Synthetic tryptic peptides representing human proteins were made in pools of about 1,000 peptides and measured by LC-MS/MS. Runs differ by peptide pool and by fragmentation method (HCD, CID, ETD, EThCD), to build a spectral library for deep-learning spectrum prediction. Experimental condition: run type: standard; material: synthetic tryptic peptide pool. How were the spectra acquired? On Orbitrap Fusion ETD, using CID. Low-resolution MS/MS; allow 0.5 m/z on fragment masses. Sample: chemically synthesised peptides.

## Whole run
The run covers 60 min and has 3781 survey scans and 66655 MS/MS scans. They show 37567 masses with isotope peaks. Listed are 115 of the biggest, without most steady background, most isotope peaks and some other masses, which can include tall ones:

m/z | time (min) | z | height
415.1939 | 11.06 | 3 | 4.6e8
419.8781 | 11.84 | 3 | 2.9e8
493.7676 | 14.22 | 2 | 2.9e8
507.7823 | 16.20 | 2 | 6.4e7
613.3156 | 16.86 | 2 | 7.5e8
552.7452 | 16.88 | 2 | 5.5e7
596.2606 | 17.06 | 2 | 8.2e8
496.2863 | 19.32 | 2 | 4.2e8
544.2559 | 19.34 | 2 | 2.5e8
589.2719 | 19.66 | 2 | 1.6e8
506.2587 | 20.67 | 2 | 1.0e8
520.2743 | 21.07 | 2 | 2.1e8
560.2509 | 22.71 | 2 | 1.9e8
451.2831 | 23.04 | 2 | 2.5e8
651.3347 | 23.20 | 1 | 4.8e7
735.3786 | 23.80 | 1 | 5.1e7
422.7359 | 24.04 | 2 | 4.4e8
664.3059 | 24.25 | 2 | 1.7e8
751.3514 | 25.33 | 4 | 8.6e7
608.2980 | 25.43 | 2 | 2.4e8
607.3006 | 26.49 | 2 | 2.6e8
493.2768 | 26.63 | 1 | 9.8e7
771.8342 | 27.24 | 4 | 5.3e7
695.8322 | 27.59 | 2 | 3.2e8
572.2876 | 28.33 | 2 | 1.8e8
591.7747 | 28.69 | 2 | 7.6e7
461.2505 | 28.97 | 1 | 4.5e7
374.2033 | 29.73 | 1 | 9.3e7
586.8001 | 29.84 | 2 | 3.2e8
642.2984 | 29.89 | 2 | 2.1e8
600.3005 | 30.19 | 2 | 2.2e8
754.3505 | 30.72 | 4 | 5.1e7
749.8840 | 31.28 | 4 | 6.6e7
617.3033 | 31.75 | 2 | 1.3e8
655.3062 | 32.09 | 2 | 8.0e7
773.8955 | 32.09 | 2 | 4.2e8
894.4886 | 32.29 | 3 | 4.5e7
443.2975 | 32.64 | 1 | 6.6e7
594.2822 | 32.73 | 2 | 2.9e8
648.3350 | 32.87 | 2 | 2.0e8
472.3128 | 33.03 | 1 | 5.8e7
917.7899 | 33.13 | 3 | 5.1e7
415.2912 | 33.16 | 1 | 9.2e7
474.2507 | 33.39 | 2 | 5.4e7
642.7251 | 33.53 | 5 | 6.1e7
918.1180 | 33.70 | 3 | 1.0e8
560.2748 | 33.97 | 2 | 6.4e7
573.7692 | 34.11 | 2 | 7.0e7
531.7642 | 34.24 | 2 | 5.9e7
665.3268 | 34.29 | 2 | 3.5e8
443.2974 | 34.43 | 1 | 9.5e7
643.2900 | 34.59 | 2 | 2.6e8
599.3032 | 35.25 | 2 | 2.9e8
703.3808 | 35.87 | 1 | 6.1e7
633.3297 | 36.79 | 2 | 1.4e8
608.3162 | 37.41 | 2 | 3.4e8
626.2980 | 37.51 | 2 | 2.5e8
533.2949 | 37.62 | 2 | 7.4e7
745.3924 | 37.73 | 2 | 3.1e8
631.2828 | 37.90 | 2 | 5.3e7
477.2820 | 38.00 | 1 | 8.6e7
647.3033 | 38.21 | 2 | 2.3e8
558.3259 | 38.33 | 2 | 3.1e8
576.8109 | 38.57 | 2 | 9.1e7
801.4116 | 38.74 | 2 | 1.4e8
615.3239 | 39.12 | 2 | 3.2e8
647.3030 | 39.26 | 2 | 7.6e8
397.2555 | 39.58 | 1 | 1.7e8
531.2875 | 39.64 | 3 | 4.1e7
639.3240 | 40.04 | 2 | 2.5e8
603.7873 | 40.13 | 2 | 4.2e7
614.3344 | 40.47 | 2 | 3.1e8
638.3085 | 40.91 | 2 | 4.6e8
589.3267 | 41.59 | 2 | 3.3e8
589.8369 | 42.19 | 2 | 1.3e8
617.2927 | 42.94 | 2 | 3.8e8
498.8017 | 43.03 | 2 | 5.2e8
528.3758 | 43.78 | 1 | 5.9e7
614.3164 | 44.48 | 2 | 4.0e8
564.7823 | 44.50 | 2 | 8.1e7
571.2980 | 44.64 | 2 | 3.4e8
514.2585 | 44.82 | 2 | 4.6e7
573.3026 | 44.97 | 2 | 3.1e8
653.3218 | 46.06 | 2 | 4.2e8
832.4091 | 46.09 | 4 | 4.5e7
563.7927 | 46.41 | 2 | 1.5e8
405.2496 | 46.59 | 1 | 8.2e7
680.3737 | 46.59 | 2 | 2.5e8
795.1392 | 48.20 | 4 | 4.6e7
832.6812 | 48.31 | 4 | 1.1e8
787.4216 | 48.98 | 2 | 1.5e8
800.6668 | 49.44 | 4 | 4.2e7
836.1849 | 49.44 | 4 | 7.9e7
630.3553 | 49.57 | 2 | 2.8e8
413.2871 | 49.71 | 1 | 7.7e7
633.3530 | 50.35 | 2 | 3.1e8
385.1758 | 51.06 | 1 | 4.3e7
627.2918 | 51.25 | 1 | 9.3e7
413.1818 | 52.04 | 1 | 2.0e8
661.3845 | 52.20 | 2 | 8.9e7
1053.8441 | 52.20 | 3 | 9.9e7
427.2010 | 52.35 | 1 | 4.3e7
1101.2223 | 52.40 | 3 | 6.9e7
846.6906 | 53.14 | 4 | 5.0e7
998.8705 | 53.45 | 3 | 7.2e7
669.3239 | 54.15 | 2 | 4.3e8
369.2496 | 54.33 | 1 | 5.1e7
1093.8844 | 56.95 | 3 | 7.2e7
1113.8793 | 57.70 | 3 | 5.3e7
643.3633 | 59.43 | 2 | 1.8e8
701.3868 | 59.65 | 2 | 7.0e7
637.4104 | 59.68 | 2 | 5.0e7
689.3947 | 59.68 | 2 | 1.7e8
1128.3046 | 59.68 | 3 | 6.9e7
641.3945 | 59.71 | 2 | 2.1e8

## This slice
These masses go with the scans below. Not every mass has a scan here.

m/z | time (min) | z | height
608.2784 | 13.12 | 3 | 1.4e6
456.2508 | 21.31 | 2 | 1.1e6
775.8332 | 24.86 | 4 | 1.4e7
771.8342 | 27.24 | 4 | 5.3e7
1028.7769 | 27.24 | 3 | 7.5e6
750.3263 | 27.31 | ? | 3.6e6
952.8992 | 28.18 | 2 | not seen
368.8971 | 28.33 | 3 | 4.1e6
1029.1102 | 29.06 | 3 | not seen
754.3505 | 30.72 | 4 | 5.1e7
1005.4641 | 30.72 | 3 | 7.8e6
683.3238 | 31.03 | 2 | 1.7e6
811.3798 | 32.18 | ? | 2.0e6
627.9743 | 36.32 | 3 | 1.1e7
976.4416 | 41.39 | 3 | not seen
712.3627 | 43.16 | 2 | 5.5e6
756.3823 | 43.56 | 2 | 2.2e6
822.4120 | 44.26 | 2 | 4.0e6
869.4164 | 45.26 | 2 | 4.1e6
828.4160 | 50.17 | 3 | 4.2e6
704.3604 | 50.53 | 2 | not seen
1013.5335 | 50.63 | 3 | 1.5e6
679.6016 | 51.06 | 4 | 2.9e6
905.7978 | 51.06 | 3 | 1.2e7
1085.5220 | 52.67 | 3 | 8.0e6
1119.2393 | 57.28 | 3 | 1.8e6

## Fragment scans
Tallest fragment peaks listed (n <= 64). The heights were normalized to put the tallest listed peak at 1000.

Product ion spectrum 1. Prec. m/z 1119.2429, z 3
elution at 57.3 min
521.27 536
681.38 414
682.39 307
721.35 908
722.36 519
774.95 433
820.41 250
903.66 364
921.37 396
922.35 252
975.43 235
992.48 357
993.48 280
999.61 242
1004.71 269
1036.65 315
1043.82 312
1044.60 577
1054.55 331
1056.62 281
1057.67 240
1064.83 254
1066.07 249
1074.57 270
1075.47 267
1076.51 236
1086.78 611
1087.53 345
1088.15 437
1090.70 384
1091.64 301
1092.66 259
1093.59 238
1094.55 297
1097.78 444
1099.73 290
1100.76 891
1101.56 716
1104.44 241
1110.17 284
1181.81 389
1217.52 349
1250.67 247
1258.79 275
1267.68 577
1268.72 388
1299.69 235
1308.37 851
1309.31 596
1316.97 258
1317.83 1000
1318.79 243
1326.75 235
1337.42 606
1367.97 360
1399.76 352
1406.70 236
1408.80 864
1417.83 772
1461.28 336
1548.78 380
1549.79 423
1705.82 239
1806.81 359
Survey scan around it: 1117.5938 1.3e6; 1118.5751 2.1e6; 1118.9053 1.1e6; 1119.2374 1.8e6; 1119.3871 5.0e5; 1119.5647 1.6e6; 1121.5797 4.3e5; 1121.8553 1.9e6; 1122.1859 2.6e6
Peak assignments: 521.27 (y4), 721.35 (y6 +TV), 820.41 (y7 +V), 921.37 (y8 +T), 992.48 (y9 +A), 1093.59 (y10 +T), 1267.68 (y12 +SS), 1548.78 (y15 +PAL), 774.95 (y15++), 1337.42 (y24++), 681.38 (b6), 903.66 (b15++), 1181.81 (b21++), 1217.52 (b22++ +A), 1316.97 (b24++ +TV), 1367.97 (b25++ +T), 975.43 (y9-NH3), 1250.67 (y12-NH3), 1258.79 (b23-H2O++), 1406.70 (a12), 722.36 (y6 M+1), 922.35 (y8 M+1), 993.48 (y9 M+1), 1268.72 (y12 M+1), 1549.79 (y15 M+1)
Peptide: HAPYLVPIELWDWGQPALSSTATVTVSVC(cam)R selected as M+2
Confidence in the match: possible, 60%
Lower-ranked matches: HAPYLVPIELWDWGQ(deam)PALSSTATVTVSVC(cam)R selected as M+1, unlikely, 30%
Either deamidation, or the instrument picked a heavier isotope.

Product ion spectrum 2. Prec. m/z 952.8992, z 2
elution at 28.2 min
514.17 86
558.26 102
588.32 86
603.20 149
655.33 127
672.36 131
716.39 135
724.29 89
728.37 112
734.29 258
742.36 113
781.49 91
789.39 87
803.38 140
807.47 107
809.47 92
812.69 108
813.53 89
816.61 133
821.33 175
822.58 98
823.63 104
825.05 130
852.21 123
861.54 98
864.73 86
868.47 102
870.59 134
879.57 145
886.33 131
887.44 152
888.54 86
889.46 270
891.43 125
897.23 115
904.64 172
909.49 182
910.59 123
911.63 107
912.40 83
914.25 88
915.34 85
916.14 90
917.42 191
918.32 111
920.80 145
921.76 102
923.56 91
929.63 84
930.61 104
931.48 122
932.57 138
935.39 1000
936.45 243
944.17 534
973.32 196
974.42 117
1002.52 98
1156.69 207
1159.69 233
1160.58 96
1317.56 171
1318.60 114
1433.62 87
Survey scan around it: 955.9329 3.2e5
Peak assignments: 558.26 (y4), 655.33 (y5 +P), 742.36 (y6 +S), 886.33 (y8 +GS), 973.32 (y9 +S), 1159.69 (y10 +W), 1317.56 (y12 +GT), 816.61 (y15++ +QAD), 588.32 (b5), 932.57 (b8 +GTW), 724.29 (y6-H2O), 728.37 (b7-H2O), 944.17 (prec-H2O++), 974.42 (y9 M+1), 1160.58 (y10 M+1), 1318.60 (y12 M+1)
Peptide: IC(cam)QADGTWSGSSPHC(cam)IE
Confidence in the match: confident, 99%

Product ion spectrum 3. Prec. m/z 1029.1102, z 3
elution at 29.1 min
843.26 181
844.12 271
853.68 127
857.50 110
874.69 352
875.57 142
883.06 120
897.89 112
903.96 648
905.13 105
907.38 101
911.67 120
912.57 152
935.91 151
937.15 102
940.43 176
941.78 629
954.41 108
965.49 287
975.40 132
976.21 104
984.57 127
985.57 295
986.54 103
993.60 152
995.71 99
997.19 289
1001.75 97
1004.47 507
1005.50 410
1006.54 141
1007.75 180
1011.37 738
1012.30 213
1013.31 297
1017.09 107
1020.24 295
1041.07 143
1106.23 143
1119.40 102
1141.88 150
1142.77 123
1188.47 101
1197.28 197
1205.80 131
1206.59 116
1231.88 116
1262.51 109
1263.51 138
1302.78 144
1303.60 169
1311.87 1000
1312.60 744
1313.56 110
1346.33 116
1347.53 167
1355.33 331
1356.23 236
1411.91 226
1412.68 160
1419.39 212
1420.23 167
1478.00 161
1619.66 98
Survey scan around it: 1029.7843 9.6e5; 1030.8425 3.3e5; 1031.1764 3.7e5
Peak assignments: 907.38 (y9), 1004.47 (y10 +P), 1119.40 (y11 +D), 1013.31 (y20++), 1106.23 (y22++ +AD), 1141.88 (y23++ +A), 1205.80 (y24++ +Q), 1311.87 (y26++ +PD), 1355.33 (y27++ +S), 903.96 (y27+++), 1411.91 (y28++ +L), 941.78 (y28+++), 1262.51 (b12), 1041.07 (b20++), 1419.39 (b28++), 874.69 (b26+++ or y26+++), 1188.47 (y12-H2O or b23-H2O++), 1005.50 (y10 M+1)
Peptide: MMLSPDQAADSDHPSSAHSDPESLGGTDTK selected as M+1
Confidence in the match: likely, 80%

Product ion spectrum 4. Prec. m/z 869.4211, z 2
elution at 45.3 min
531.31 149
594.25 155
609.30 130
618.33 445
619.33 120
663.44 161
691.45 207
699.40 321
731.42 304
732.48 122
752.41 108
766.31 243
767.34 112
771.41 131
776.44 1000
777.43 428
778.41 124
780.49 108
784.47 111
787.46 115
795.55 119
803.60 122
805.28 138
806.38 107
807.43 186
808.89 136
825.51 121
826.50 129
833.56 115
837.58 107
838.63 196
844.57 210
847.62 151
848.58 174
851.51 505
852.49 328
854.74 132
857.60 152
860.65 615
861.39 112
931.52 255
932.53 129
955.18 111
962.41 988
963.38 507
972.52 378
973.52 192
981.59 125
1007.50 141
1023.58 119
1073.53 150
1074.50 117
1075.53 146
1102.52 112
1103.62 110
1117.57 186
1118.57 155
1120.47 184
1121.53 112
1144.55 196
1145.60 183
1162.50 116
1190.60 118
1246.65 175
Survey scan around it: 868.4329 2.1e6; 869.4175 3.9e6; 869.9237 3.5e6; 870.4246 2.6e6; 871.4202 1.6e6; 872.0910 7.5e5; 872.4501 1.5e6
Peak assignments: 594.25 (y5), 766.31 (y7 +TA), 962.41 (y9 +PV), 1075.53 (y10 +L), 1162.50 (y11 +S), 663.44 (b5), 776.44 (b6 +L), 972.52 (b8 +PV), 1073.53 (b9 +T), 1144.55 (b10 or y11-H2O), 860.65 (prec-H2O++), 767.34 (y7 M+1), 777.43 (b6 M+1), 963.38 (y9 M+1), 973.52 (b8 M+1), 1074.50 (b9 M+1)
Peptide: KNWFSLPVTATAENC(cam)
Confidence in the match: confident, 99%

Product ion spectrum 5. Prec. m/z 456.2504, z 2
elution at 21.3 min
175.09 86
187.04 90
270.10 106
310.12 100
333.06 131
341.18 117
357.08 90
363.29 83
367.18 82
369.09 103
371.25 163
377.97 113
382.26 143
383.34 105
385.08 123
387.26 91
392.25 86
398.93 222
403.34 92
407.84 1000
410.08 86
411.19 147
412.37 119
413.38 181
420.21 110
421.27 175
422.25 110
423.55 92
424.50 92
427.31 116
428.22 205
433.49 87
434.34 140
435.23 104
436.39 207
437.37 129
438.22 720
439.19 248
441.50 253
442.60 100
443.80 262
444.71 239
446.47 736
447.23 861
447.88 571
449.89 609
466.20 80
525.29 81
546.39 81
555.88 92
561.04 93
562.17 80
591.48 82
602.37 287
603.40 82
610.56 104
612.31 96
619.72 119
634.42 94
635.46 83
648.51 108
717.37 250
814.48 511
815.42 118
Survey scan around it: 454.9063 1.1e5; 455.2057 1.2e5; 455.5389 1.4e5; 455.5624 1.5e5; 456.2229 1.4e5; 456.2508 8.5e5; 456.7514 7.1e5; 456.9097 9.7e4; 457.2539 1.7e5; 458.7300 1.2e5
Peak assignments: 175.09 (y1 +R), 333.06 (y3 +AS), 602.37 (y6 +GVL), 717.37 (y7 +D), 814.48 (y8 +P), 407.84 (y8++), 310.12 (b3 +PPD), 367.18 (b4 +G), 466.20 (b5 +V), 447.23 (prec-H2O++), 603.40 (y6 M+1), 815.42 (y8 M+1)
Peptide: PPDGVLASR
Confidence in the match: confident, 99%

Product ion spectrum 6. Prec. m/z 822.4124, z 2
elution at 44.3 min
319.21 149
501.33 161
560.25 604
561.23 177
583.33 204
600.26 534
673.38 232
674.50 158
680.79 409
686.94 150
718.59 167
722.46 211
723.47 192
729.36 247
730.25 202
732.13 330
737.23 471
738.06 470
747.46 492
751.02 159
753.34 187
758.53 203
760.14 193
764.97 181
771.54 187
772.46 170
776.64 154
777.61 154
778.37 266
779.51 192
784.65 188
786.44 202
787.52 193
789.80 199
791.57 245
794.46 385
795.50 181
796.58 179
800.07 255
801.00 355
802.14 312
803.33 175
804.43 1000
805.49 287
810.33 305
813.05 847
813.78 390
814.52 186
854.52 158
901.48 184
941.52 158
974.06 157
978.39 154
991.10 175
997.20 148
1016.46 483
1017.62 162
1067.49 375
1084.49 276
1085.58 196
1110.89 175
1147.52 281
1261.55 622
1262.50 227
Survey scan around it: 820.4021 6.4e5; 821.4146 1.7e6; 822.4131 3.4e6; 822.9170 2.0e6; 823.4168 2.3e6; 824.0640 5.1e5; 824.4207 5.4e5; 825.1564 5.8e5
Peak assignments: 319.21 (y2 +HY), 560.25 (y4 +IQ), 673.38 (y5 +I), 901.48 (y7 +NN), 1016.46 (y8 +D), 1147.52 (y9 +M), 1261.55 (y10 +N), 680.79 (y11++ +V), 737.23 (y12++ +L), 1084.49 (b10), 732.13 (b13++ +IQH), 1067.49 (b10-NH3), 813.05 (prec-H2O++), 561.23 (y4 M+1), 1017.62 (y8 M+1), 1085.58 (b10 M+1), 1262.50 (y10 M+1)
Peptide: GILVNMDNNIIQHY
Confidence in the match: confident, 99%

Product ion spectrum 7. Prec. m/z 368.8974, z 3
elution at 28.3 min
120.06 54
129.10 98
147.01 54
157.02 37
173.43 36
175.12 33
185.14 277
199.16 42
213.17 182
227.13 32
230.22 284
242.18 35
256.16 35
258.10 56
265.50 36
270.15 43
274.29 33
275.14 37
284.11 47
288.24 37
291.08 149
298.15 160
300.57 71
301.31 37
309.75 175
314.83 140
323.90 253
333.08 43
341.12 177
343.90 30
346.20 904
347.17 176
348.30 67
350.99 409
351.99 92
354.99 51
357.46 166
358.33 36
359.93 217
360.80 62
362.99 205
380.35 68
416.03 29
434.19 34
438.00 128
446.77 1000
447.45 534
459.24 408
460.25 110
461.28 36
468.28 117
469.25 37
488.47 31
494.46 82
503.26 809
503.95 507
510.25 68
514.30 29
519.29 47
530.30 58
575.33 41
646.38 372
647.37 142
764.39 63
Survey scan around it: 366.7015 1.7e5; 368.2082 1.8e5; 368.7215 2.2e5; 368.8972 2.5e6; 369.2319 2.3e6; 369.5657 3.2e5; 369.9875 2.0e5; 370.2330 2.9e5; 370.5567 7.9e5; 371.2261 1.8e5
Peak assignments: 147.01 (y1 +K), 275.14 (y2 +Q), 346.20 (y3 +A), 459.24 (y4 +I), 230.22 (y4++), 530.30 (y5 +A), 764.39 (y7 +FS), 446.77 (y8++ +K), 298.15 (y8+++), 503.26 (y9++ +L), 213.17 (b2 +VL), 341.12 (b3 +K), 575.33 (b5 +FS), 288.24 (b5++), 646.38 (b6 +A), 323.90 (b6++), 380.35 (b7++ +I), 129.10 (y1-H2O), 258.10 (y2-NH3), 438.00 (y8-H2O++), 494.46 (y9-H2O++), 314.83 (b6-H2O++), 185.14 (a2), 362.99 (prec-H2O+++), 120.06 (F immonium), 460.25 (y4 M+1), 647.37 (b6 M+1)
Peptide: VLKFSAIAQK
Confidence in the match: confident, 99%

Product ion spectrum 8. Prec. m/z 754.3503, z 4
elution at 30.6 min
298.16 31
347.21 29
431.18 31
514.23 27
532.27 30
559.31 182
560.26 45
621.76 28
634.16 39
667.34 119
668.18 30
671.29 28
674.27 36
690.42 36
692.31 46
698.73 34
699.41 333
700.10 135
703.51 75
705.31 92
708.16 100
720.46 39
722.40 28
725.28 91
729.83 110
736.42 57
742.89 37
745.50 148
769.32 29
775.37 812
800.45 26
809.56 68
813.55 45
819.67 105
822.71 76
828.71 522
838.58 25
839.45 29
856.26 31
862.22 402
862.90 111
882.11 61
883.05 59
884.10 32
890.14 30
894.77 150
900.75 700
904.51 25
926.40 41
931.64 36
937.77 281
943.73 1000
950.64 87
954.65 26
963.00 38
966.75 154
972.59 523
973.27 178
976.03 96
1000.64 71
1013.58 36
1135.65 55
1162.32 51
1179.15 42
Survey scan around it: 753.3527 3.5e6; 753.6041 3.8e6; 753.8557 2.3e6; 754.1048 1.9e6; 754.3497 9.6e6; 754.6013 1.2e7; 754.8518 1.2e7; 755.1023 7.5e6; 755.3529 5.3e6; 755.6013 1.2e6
Peak assignments: 347.21 (y3 +LSK), 559.31 (y5 +PD), 699.41 (y13++), 838.58 (y15++ +YD), 882.11 (y16++ +S), 667.34 (y18+++ +VH), 705.31 (y19+++ +N), 775.37 (y21+++ +PL), 828.71 (y22+++ +C(cam)), 862.22 (y23+++ +T), 900.75 (y24+++ +D), 943.73 (y25+++ +E), 972.59 (y26+++ +S), 431.18 (b4), 532.27 (b5 +T), 692.31 (b6 +C(cam)), 809.56 (b14++), 819.67 (b22+++), 298.16 (b3-H2O), 514.23 (b5-H2O), 937.77 (y25-H2O+++ or y25-NH3+++), 950.64 (y17++ or b17++), 560.26 (y5 M+1)
Peptide: VSEDTC(cam)PLNVHSYDPQGEGRVDPDLSK
Confidence in the match: confident, 99%

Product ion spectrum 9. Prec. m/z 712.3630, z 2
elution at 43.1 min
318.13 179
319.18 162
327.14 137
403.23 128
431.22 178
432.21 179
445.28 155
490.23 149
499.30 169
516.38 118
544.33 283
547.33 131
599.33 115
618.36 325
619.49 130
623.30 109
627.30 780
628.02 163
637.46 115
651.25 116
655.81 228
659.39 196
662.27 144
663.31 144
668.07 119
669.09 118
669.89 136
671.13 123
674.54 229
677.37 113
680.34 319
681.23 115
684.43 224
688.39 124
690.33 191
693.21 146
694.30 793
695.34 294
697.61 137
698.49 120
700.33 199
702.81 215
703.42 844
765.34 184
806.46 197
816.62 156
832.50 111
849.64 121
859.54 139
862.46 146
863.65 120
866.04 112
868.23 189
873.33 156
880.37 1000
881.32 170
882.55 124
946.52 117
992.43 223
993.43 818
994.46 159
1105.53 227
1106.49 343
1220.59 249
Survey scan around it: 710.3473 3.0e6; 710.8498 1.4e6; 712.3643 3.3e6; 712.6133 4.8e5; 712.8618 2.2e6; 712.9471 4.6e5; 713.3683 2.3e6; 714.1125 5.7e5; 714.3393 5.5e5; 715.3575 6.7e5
Peak assignments: 319.18 (y3 +DGK), 432.21 (y4 +L), 618.36 (y6 +GE), 765.34 (y7 +M(ox)), 880.37 (y8 +D), 993.43 (y9 +L), 1106.49 (y10 +L), 627.30 (y11++ +F), 318.13 (b3 +VAF), 431.22 (b4 +L), 544.33 (b5 +L), 659.39 (b6 +D), 806.46 (b7 +M(ox)), 992.43 (b9 +GE), 1105.53 (b10 +L), 1220.59 (b11 +D), 403.23 (a4), 516.38 (a5), 703.42 (prec-H2O++), 619.49 (y6 M+1), 881.32 (y8 M+1), 994.46 (y9 M+1)
Peptide: VAFLLDM(ox)GELDGK
Confidence in the match: confident, 99%

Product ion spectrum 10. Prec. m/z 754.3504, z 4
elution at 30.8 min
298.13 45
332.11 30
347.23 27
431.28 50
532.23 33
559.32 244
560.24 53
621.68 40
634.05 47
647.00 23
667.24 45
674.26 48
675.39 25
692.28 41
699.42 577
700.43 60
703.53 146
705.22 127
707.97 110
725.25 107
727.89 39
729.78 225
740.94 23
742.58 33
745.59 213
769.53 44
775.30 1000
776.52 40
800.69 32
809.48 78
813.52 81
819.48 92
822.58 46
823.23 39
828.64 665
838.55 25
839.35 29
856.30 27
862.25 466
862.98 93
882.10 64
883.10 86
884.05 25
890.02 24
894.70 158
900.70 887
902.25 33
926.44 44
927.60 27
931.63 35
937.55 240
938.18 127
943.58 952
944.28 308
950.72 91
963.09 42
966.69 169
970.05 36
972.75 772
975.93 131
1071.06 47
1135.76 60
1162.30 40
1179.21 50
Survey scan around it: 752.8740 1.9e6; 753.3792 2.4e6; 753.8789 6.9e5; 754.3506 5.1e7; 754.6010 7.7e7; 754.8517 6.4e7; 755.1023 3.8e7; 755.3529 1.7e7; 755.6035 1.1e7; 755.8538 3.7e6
Same precursor as scan 8 and at about the same time. Shared peaks include scan 8's y16++, y19+++, y21+++, y22+++, y23+++, y24+++, y25+++ and y26+++.
Peak assignments: 347.23 (y3 +LSK), 559.32 (y5 +PD), 699.42 (y13++), 838.55 (y15++ +YD), 882.10 (y16++ +S), 705.22 (y19+++ +NVH), 775.30 (y21+++ +PL), 828.64 (y22+++ +C(cam)), 862.25 (y23+++ +T), 900.70 (y24+++ +D), 943.58 (y25+++ +E), 972.75 (y26+++ +S), 431.28 (b4), 532.23 (b5 +T), 692.28 (b6 +C(cam)), 902.25 (b8 +PL), 809.48 (b14++), 819.48 (b22+++), 298.13 (b3-H2O), 950.72 (y17++ or b17++), 560.24 (y5 M+1)
Peptide: VSEDTC(cam)PLNVHSYDPQGEGRVDPDLSK
Confidence in the match: confident, 99%

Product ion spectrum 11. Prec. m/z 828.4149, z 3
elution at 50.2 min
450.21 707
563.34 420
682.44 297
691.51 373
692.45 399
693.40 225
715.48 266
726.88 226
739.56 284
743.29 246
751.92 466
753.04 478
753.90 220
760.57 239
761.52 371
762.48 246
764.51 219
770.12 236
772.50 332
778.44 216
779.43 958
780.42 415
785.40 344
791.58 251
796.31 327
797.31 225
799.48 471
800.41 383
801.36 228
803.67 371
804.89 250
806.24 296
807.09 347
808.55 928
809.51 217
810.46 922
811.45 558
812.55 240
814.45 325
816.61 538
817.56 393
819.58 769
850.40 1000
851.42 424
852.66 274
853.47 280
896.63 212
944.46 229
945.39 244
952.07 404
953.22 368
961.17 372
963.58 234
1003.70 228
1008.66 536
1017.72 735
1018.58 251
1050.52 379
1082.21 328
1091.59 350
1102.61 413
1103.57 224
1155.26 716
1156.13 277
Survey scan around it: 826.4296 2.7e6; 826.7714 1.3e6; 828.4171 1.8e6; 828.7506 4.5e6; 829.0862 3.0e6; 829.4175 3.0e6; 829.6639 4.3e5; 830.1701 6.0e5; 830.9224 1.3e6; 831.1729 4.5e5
Peak assignments: 450.21 (y3 +FQR), 563.34 (y4 +L), 692.45 (y5 +E), 779.43 (y6 +S), 850.40 (y7 +A), 963.58 (y8 +L), 1050.52 (y9 +S), 691.51 (y12++ +PYA), 726.88 (y13++ +A), 944.46 (b8), 1102.61 (b10 +SA), 896.63 (b17++), 961.17 (b18++ +E), 1017.72 (b19++ +L), 1155.26 (b21++ +FQ), 693.40 (y5 M+1), 780.42 (y6 M+1), 851.42 (y7 M+1)
Peptide: LSYLC(cam)HAVSAPYASLASELFQR
Confidence in the match: confident, 99%

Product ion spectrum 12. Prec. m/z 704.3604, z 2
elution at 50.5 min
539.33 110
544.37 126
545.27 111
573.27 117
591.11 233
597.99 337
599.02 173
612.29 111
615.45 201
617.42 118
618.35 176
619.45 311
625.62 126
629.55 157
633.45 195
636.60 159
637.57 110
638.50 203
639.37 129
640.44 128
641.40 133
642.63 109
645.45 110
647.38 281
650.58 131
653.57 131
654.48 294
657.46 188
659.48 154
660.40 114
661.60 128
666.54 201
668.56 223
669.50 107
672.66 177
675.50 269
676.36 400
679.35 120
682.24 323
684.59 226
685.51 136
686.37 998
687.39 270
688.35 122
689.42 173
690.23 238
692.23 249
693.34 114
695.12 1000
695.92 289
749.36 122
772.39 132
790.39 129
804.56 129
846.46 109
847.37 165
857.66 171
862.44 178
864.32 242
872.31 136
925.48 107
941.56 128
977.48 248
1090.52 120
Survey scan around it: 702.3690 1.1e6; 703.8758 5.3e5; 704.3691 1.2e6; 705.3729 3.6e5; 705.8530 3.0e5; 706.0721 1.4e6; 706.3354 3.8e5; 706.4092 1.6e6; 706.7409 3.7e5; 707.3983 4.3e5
Compared with scan 9, this peptide measures about 16.01 Da lighter. Shared peaks include that scan's b5, b6 and y6. Moved by the same mass: scan 9's b7 to 790.39, y7 to 749.36, y8 to 864.32, y9 to 977.48, y10 to 1090.52.
Peak assignments: 618.35 (y6), 749.36 (y7 +M), 864.32 (y8 +D), 977.48 (y9 +L), 1090.52 (y10 +L), 619.45 (y11++ +F), 544.37 (b5), 659.48 (b6 +D), 790.39 (b7 +M), 641.40 (b6-H2O), 772.39 (b7-H2O), 847.37 (b8 or y8-NH3), 695.12 (prec-H2O++)
Peptide: VAFLLDMGELDGK
Confidence in the match: confident, 99%

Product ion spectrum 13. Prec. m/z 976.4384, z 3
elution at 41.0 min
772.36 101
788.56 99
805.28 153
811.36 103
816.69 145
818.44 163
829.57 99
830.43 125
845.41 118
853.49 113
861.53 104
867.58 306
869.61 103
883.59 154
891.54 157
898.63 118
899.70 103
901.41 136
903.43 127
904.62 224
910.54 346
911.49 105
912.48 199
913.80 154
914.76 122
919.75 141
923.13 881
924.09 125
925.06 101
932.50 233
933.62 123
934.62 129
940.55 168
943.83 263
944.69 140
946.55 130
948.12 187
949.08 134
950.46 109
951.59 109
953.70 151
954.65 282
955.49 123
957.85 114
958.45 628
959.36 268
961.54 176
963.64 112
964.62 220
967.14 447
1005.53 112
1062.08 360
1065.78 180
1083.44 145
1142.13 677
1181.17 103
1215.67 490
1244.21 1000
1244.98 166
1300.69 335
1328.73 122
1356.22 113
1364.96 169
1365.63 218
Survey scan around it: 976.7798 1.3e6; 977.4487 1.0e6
Peak assignments: 818.44 (y7), 788.56 (y13++), 923.13 (y16++ +PDG), 1062.08 (y18++ +YD), 1142.13 (y19++ +C(cam)), 1215.67 (y20++ +F), 1244.21 (y21++ +G), 1300.69 (y22++ +L), 867.58 (y22+++), 910.54 (y23+++ +E), 805.28 (b7), 1083.44 (b9 +YD), 1328.73 (b23++), 950.46 (b8-H2O)
Peptide: VVELGFC(cam)YDPDGGTWHEFPSPHQPR
Confidence in the match: probable, 90%

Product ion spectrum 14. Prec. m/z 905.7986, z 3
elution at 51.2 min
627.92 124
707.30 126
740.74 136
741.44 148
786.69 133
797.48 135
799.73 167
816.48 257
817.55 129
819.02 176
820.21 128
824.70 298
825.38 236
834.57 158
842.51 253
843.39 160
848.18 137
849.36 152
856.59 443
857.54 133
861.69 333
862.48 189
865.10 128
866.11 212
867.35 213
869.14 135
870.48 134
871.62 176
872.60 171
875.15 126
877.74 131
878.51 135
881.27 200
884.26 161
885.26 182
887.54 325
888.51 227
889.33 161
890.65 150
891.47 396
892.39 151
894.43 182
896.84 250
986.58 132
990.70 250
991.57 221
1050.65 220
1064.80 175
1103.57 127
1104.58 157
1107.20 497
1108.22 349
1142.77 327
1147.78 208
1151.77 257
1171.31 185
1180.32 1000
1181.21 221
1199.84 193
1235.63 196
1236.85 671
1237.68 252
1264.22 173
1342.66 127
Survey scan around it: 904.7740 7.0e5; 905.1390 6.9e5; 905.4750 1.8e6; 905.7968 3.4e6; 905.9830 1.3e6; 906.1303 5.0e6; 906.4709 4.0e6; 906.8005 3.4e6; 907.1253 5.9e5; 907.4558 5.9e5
Peak assignments: 891.47 (y8), 797.48 (y14++), 866.11 (y15++ +H), 1064.80 (y18++ +FYS), 1151.77 (y20++ +SS), 1180.32 (y21++ +G), 1236.85 (y22++ +L), 1235.63 (b11), 856.59 (b15++), 1050.65 (b18++ +IFQ), 1107.20 (b19++ +I), 1199.84 (b21++ +KG), 1264.22 (b22++ +E), 1142.77 (y20-H2O++), 986.58 (b17++ or y9-H2O), 1171.31 (b20++ or y21-H2O++), 892.39 (y8 M+1)
Peptide: DQLGSSFYSHLPELHIFQIKGEIG
Confidence in the match: confident, 99%

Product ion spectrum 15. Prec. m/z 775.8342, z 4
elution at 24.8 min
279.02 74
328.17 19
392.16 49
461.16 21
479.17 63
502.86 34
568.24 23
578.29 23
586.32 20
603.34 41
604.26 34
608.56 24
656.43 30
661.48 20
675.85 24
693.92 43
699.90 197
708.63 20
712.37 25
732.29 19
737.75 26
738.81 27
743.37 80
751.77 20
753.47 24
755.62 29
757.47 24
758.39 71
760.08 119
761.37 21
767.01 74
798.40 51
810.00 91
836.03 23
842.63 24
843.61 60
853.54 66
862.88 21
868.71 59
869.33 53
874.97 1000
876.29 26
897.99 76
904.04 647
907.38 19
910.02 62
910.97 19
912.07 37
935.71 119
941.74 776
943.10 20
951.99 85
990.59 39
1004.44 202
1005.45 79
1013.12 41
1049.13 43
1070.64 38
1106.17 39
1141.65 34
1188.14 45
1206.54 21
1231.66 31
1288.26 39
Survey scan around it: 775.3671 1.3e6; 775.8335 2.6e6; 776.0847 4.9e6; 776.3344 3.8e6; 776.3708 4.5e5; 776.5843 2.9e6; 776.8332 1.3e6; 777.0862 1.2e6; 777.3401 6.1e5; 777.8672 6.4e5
Peak assignments: 578.29 (y6), 907.38 (y9 +ESL), 1004.44 (y10 +P), 1206.54 (y12 +SD), 912.07 (y18++), 1013.12 (y20++ +SD), 1070.64 (y21++ +D), 1106.17 (y22++ +A), 1141.65 (y23++ +A), 874.97 (y26+++ +PDQ), 904.04 (y27+++ +S), 941.74 (y28+++ +L), 279.02 (b2 +M(ox)M), 392.16 (b3 +L), 479.17 (b4 +S), 1049.13 (b20++), 699.90 (b20+++), 951.99 (b28+++), 935.71 (y28-H2O+++), 461.16 (b4-H2O), 1005.45 (y10 M+1)
Peptide: M(ox)MLSPDQAADSDHPSSAHSDPESLGGTDTK
Confidence in the match: possible, 55%
Lower-ranked matches: MM(ox)LSPDQAADSDHPSSAHSDPESLGGTDTK, possible, 45%
Too few site-determining ions to place the modification firmly.

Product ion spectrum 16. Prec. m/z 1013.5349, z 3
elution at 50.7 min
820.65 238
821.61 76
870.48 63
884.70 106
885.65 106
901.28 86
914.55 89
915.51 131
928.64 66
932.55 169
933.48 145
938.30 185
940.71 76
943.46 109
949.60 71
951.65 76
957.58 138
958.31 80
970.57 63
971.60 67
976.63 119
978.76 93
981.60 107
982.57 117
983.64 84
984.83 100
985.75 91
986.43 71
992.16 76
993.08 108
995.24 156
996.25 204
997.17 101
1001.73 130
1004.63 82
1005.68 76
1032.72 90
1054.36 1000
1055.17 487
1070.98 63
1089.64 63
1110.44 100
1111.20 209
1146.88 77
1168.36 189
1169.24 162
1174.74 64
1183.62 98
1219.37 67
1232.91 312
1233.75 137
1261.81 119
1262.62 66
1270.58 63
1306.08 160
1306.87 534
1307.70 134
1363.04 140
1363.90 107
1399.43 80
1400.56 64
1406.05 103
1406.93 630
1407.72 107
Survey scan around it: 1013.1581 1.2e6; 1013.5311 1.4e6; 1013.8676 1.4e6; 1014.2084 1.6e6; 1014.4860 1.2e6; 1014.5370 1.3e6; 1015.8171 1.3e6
Peak assignments: 820.65 (y15++), 1054.36 (y19++), 1168.36 (y21++ +DL), 1232.91 (y22++ +E), 1306.08 (y23++ +F), 1363.04 (y24++ +L), 932.55 (b8), 1270.58 (b11 +PLQ), 1089.64 (b19++), 1146.88 (b20++ +N), 914.55 (b8-H2O)
Peptide: NISLFEDLPLQEPQSPQKLNPGFDLAK
Confidence in the match: confident, 99%

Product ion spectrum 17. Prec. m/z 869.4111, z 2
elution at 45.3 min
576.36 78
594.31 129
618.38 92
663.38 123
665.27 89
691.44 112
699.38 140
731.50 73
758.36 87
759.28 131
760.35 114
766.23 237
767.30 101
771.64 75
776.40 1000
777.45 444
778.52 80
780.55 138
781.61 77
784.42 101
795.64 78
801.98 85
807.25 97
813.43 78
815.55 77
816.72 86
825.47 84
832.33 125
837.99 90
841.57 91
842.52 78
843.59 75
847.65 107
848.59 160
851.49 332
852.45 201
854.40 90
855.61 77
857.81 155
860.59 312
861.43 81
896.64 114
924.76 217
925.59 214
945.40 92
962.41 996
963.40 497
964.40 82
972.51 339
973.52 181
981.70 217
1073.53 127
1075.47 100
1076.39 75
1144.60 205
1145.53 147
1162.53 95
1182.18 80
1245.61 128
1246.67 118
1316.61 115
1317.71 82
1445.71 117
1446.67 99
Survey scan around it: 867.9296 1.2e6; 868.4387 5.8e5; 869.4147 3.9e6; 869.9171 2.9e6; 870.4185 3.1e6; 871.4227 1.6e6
The same precursor as scan 4 and at about the same time. The peaks in common include that scan's b6, b8, b9, y5, y7, y9, y10 and y11.
Peak assignments: 594.31 (y5), 665.27 (y6 +A), 766.23 (y7 +T), 962.41 (y9 +PV), 1075.47 (y10 +L), 1162.53 (y11 +S), 576.36 (b4), 663.38 (b5 +S), 776.40 (b6 +L), 972.51 (b8 +PV), 1073.53 (b9 +T), 1144.60 (b10 +A), 1245.61 (b11 +T), 1316.61 (b12 +A), 1445.71 (b13 +E), 780.55 (b14++ +N), 945.40 (y9-NH3), 758.36 (b6-H2O), 759.28 (b6-NH3), 860.59 (prec-H2O++), 767.30 (y7 M+1), 777.45 (b6 M+1), 963.40 (y9 M+1), 973.52 (b8 M+1), 1076.39 (y10 M+1), 1246.67 (b11 M+1), 1317.71 (b12 M+1), 1446.67 (b13 M+1)
Peptide: KNWFSLPVTATAENC(cam)
Confidence in the match: probable, 90%

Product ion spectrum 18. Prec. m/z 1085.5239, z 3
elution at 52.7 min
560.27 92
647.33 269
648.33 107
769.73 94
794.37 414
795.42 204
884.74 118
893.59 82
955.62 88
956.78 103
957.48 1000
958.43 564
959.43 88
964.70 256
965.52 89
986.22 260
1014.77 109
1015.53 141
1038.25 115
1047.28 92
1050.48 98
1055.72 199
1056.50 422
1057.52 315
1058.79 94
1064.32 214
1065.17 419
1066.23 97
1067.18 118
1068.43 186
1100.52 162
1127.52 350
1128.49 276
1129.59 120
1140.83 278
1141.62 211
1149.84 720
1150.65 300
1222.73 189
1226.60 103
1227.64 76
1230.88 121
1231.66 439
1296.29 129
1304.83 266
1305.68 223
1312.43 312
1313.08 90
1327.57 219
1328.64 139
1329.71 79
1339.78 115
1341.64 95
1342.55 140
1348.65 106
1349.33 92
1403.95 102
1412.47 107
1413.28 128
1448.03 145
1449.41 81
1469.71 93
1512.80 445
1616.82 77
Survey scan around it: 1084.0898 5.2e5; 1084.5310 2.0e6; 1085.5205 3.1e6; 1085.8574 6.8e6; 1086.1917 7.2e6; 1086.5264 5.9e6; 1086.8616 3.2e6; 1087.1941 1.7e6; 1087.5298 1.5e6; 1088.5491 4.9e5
Peak assignments: 560.27 (y5), 647.33 (y6 +S), 794.37 (y7 +F), 957.48 (y8 +Y), 1056.50 (y9 +V), 1127.52 (y10 +A), 1226.60 (y11 +V), 1341.64 (y12 +D), 1469.71 (y13 +Q), 1616.82 (y14 +F), 964.70 (y17++ +PLT), 1312.43 (y23++), 1327.57 (b12), 893.59 (b16++), 1100.52 (b20++), 1149.84 (b21++ +V), 1304.83 (b23++ +YF), 1412.47 (b25++ +SQ), 1448.03 (b26++ +A), 955.62 (y17-H2O++ or y25+++), 1038.25 (y18++ or y27+++), 648.33 (y6 M+1), 795.42 (y7 M+1), 958.43 (y8 M+1), 1057.52 (y9 M+1), 1128.49 (y10 M+1), 1227.64 (y11 M+1), 1328.64 (b12 M+1)
Peptide: AATFQLPGHQEM(ox)PLTFQDVAVYFSQAEGR
Confidence in the match: probable, 95%

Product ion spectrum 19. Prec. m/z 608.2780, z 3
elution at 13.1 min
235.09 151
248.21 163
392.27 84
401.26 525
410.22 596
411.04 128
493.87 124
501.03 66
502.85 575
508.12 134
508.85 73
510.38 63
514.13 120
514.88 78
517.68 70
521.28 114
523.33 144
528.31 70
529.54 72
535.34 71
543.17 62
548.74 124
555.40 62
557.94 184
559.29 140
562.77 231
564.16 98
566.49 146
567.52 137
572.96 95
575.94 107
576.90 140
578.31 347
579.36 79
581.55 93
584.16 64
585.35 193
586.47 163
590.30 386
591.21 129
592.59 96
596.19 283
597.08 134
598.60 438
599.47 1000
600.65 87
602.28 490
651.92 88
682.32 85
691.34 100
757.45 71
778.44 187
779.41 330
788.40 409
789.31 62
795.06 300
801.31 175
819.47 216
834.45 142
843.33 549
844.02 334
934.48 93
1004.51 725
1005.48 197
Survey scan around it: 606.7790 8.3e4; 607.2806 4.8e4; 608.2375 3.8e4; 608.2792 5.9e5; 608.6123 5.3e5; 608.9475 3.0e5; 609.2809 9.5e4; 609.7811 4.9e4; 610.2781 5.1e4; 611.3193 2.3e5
Peak assignments: 248.21 (y2 +TK), 521.28 (y5 +GTD), 578.31 (y6 +G), 691.34 (y7 +L), 778.44 (y8 +S), 1004.51 (y10 +PE), 502.85 (y10++), 795.06 (y16++), 843.33 (y17++ +P), 235.09 (b2 +HP), 819.47 (b8), 410.22 (b8++), 523.33 (b10++ +PE), 651.92 (b13++ +SLG), 788.40 (b16++ +GTD), 834.45 (y17-H2O++), 801.31 (b8-H2O), 557.94 (b11-H2O++), 779.41 (b16-H2O++), 602.28 (prec-H2O+++), 579.36 (y6 M+1), 1005.48 (y10 M+1)
Peptide: HPSSAHSDPESLGGTDTK
Confidence in the match: probable, 90%

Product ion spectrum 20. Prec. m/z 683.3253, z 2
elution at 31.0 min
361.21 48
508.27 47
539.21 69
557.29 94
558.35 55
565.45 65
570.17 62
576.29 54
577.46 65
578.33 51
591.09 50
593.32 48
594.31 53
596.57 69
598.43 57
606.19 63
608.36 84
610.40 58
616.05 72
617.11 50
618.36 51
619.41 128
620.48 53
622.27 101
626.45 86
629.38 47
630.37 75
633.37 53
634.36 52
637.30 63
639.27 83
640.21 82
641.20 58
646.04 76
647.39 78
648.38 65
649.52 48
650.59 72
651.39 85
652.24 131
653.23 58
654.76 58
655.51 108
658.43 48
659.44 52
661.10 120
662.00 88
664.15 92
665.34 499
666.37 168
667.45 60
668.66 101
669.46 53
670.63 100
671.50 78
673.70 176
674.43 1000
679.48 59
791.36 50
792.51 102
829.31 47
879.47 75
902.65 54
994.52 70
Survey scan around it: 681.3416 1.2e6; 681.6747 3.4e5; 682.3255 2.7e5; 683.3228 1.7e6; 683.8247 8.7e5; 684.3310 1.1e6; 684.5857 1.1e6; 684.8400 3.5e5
Peak assignments: 361.21 (y3 +SVR), 508.27 (y4 +F), 565.45 (y5 +G), 622.27 (y6 +G), 679.48 (y7 +G), 792.51 (y8 +L), 879.47 (y9 +S), 994.52 (y10 +D), 619.41 (y12++ +DQ), 557.29 (b5-NH3), 674.43 (prec-H2O++)
Peptide: QDQDSLGGGFSVR
Confidence in the match: confident, 99%

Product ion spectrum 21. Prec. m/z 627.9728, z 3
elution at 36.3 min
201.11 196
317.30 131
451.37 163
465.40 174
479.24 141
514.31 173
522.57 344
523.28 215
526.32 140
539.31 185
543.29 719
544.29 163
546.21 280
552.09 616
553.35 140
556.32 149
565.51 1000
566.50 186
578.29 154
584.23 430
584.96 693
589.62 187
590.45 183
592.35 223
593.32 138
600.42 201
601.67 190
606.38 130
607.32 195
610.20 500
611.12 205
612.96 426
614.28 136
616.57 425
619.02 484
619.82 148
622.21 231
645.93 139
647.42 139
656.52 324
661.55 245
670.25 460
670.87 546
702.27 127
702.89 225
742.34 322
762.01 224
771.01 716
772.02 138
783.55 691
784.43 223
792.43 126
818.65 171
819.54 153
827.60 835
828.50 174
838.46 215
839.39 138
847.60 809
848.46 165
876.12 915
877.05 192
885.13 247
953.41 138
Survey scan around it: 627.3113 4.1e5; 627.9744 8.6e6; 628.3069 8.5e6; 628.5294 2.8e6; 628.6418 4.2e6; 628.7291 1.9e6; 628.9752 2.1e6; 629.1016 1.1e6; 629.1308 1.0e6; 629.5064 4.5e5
Peak assignments: 317.30 (y3 +QGL), 543.29 (y5 +PE), 838.46 (y8 +GTH), 953.41 (y9 +D), 610.20 (y11++ +EH), 645.93 (y12++ +A), 702.27 (y13++ +L), 771.01 (y14++ +H), 827.60 (y15++ +L), 552.09 (y15+++), 479.24 (b4), 592.35 (b5 +L), 792.43 (b7 +AE), 465.40 (b8++ +H), 670.25 (b12++), 783.55 (b14++ +PE), 847.60 (b15++ +Q), 565.51 (b15+++), 876.12 (b16++ +G), 661.55 (b12-H2O++), 201.11 (a2), 522.57 (b9++ or b14+++), 622.21 (prec-H2O+++), 544.29 (y5 M+1), 839.39 (y8 M+1)
Peptide: DILHLAEHDGTHPEQGL
Confidence in the match: confident, 99%

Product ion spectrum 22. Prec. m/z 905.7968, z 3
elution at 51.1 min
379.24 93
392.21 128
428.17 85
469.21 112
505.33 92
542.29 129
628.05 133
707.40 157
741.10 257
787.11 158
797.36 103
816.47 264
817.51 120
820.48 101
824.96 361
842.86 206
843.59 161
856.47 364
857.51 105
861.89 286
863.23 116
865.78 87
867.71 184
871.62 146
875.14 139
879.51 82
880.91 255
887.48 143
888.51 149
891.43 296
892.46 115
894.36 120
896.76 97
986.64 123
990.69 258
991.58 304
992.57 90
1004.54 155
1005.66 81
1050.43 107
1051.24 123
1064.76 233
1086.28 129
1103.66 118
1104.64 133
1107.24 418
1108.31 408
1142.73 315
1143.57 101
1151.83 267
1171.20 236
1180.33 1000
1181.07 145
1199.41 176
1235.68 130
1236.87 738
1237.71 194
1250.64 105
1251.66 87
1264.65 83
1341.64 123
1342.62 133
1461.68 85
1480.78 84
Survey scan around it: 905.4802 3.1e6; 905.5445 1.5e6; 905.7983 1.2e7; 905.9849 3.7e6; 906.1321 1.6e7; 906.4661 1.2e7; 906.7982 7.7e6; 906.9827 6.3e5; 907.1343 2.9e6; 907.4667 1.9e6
Same precursor as scan 14 and at about the same time. Recurring here: that scan's b18++, b19++, y8, y14++, y18++, y20++, y21++ and y22++.
Peak assignments: 891.43 (y8), 1004.54 (y9 +I), 628.05 (y11++ +LH), 1480.78 (y13 +PE), 741.10 (y13++), 797.36 (y14++ +L), 1064.76 (y18++), 1151.83 (y20++ +SS), 1180.33 (y21++ +G), 1236.87 (y22++ +L), 824.96 (y22+++), 867.71 (y23+++ +Q), 1235.68 (b11), 1461.68 (b13 +PE), 856.47 (b15++ +LH), 1050.43 (b18++ +IFQ), 1107.24 (b19++ +I), 1142.73 (y20-H2O++), 986.64 (b17++ or y9-H2O), 1171.20 (b20++ or y21-H2O++), 892.46 (y8 M+1), 1005.66 (y9 M+1)
Peptide: DQLGSSFYSHLPELHIFQIKGEIG
Confidence in the match: confident, 99%

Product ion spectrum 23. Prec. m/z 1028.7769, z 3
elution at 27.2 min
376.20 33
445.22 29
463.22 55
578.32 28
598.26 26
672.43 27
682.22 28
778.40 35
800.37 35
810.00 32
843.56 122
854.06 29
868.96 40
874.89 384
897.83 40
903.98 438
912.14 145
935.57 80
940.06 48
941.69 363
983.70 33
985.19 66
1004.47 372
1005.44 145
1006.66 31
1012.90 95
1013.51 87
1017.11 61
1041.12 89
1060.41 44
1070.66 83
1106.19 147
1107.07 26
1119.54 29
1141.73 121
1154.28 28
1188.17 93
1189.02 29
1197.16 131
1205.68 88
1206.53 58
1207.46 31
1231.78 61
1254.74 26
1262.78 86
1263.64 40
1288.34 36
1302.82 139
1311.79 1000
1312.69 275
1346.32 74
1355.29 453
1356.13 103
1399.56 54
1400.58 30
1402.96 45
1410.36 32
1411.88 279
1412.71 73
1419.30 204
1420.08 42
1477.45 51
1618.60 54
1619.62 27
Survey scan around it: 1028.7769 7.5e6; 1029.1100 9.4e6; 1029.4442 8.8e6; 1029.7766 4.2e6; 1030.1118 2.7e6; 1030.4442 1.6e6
Compared with scan 19, the neutral mass is about 1261.50 Da heavier. Shared peaks include scan 19's y6, y8, y10 and y17++. Moved by the same mass, divided by the ion's charge: that scan's b8++ to 1041.12 (b20++ here), b10++ to 1154.28 (b22++ here), b16++ to 1419.30 (b28++ here).
Peak assignments: 578.32 (y6), 778.40 (y8 +SL), 1004.47 (y10 +PE), 1119.54 (y11 +D), 672.43 (y13++ +HS), 843.56 (y17++), 912.14 (y18++ +H), 1012.90 (y20++ +SD), 1070.66 (y21++ +D), 1106.19 (y22++ +A), 1141.73 (y23++ +A), 1205.68 (y24++ +Q), 1311.79 (y26++ +PD), 874.89 (y26+++), 1355.29 (y27++ +S), 903.98 (y27+++), 1411.88 (y28++ +L), 941.69 (y28+++), 1477.45 (y29++ +M), 376.20 (b3 +MML), 463.22 (b4 +S), 1060.41 (b10), 1399.56 (b13 +SDH), 940.06 (b18++), 983.70 (b19++ +S), 1041.12 (b20++ +D), 1154.28 (b22++ +PE), 1419.30 (b28++), 445.22 (b4-H2O), 1262.78 (y25++ or b12), 1005.44 (y10 M+1), 1400.58 (b13 M+1)
Peptide: MMLSPDQAADSDHPSSAHSDPESLGGTDTK
Confidence in the match: confident, 99%

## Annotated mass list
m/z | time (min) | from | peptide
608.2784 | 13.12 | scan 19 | HPSSAHSDPESLGGTDTK
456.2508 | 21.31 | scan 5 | PPDGVLASR
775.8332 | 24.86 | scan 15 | M(ox)MLSPDQAADSDHPSSAHSDPESLGGTDTK (site uncertain)
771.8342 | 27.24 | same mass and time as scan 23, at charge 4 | MMLSPDQAADSDHPSSAHSDPESLGGTDTK
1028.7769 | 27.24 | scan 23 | MMLSPDQAADSDHPSSAHSDPESLGGTDTK
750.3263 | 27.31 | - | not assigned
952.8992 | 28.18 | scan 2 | IC(cam)QADGTWSGSSPHC(cam)IE
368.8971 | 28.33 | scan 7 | VLKFSAIAQK
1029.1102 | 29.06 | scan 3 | MMLSPDQAADSDHPSSAHSDPESLGGTDTK selected as M+1 (uncertain)
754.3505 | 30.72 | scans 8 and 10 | VSEDTC(cam)PLNVHSYDPQGEGRVDPDLSK
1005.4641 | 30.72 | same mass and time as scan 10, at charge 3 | VSEDTC(cam)PLNVHSYDPQGEGRVDPDLSK
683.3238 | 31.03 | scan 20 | QDQDSLGGGFSVR
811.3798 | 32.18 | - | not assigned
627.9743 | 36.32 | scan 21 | DILHLAEHDGTHPEQGL
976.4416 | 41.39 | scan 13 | VVELGFC(cam)YDPDGGTWHEFPSPHQPR
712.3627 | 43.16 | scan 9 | VAFLLDM(ox)GELDGK
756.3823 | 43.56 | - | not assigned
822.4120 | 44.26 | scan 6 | GILVNMDNNIIQHY
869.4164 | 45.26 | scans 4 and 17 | KNWFSLPVTATAENC(cam)
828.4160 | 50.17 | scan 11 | LSYLC(cam)HAVSAPYASLASELFQR
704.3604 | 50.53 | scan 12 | VAFLLDMGELDGK
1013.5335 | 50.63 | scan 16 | NISLFEDLPLQEPQSPQKLNPGFDLAK
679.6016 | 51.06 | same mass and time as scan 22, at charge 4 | DQLGSSFYSHLPELHIFQIKGEIG
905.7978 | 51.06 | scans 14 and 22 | DQLGSSFYSHLPELHIFQIKGEIG
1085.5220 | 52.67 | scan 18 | AATFQLPGHQEM(ox)PLTFQDVAVYFSQAEGR
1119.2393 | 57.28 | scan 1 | HAPYLVPIELWDWGQPALSSTATVTVSVC(cam)R selected as M+2 (uncertain)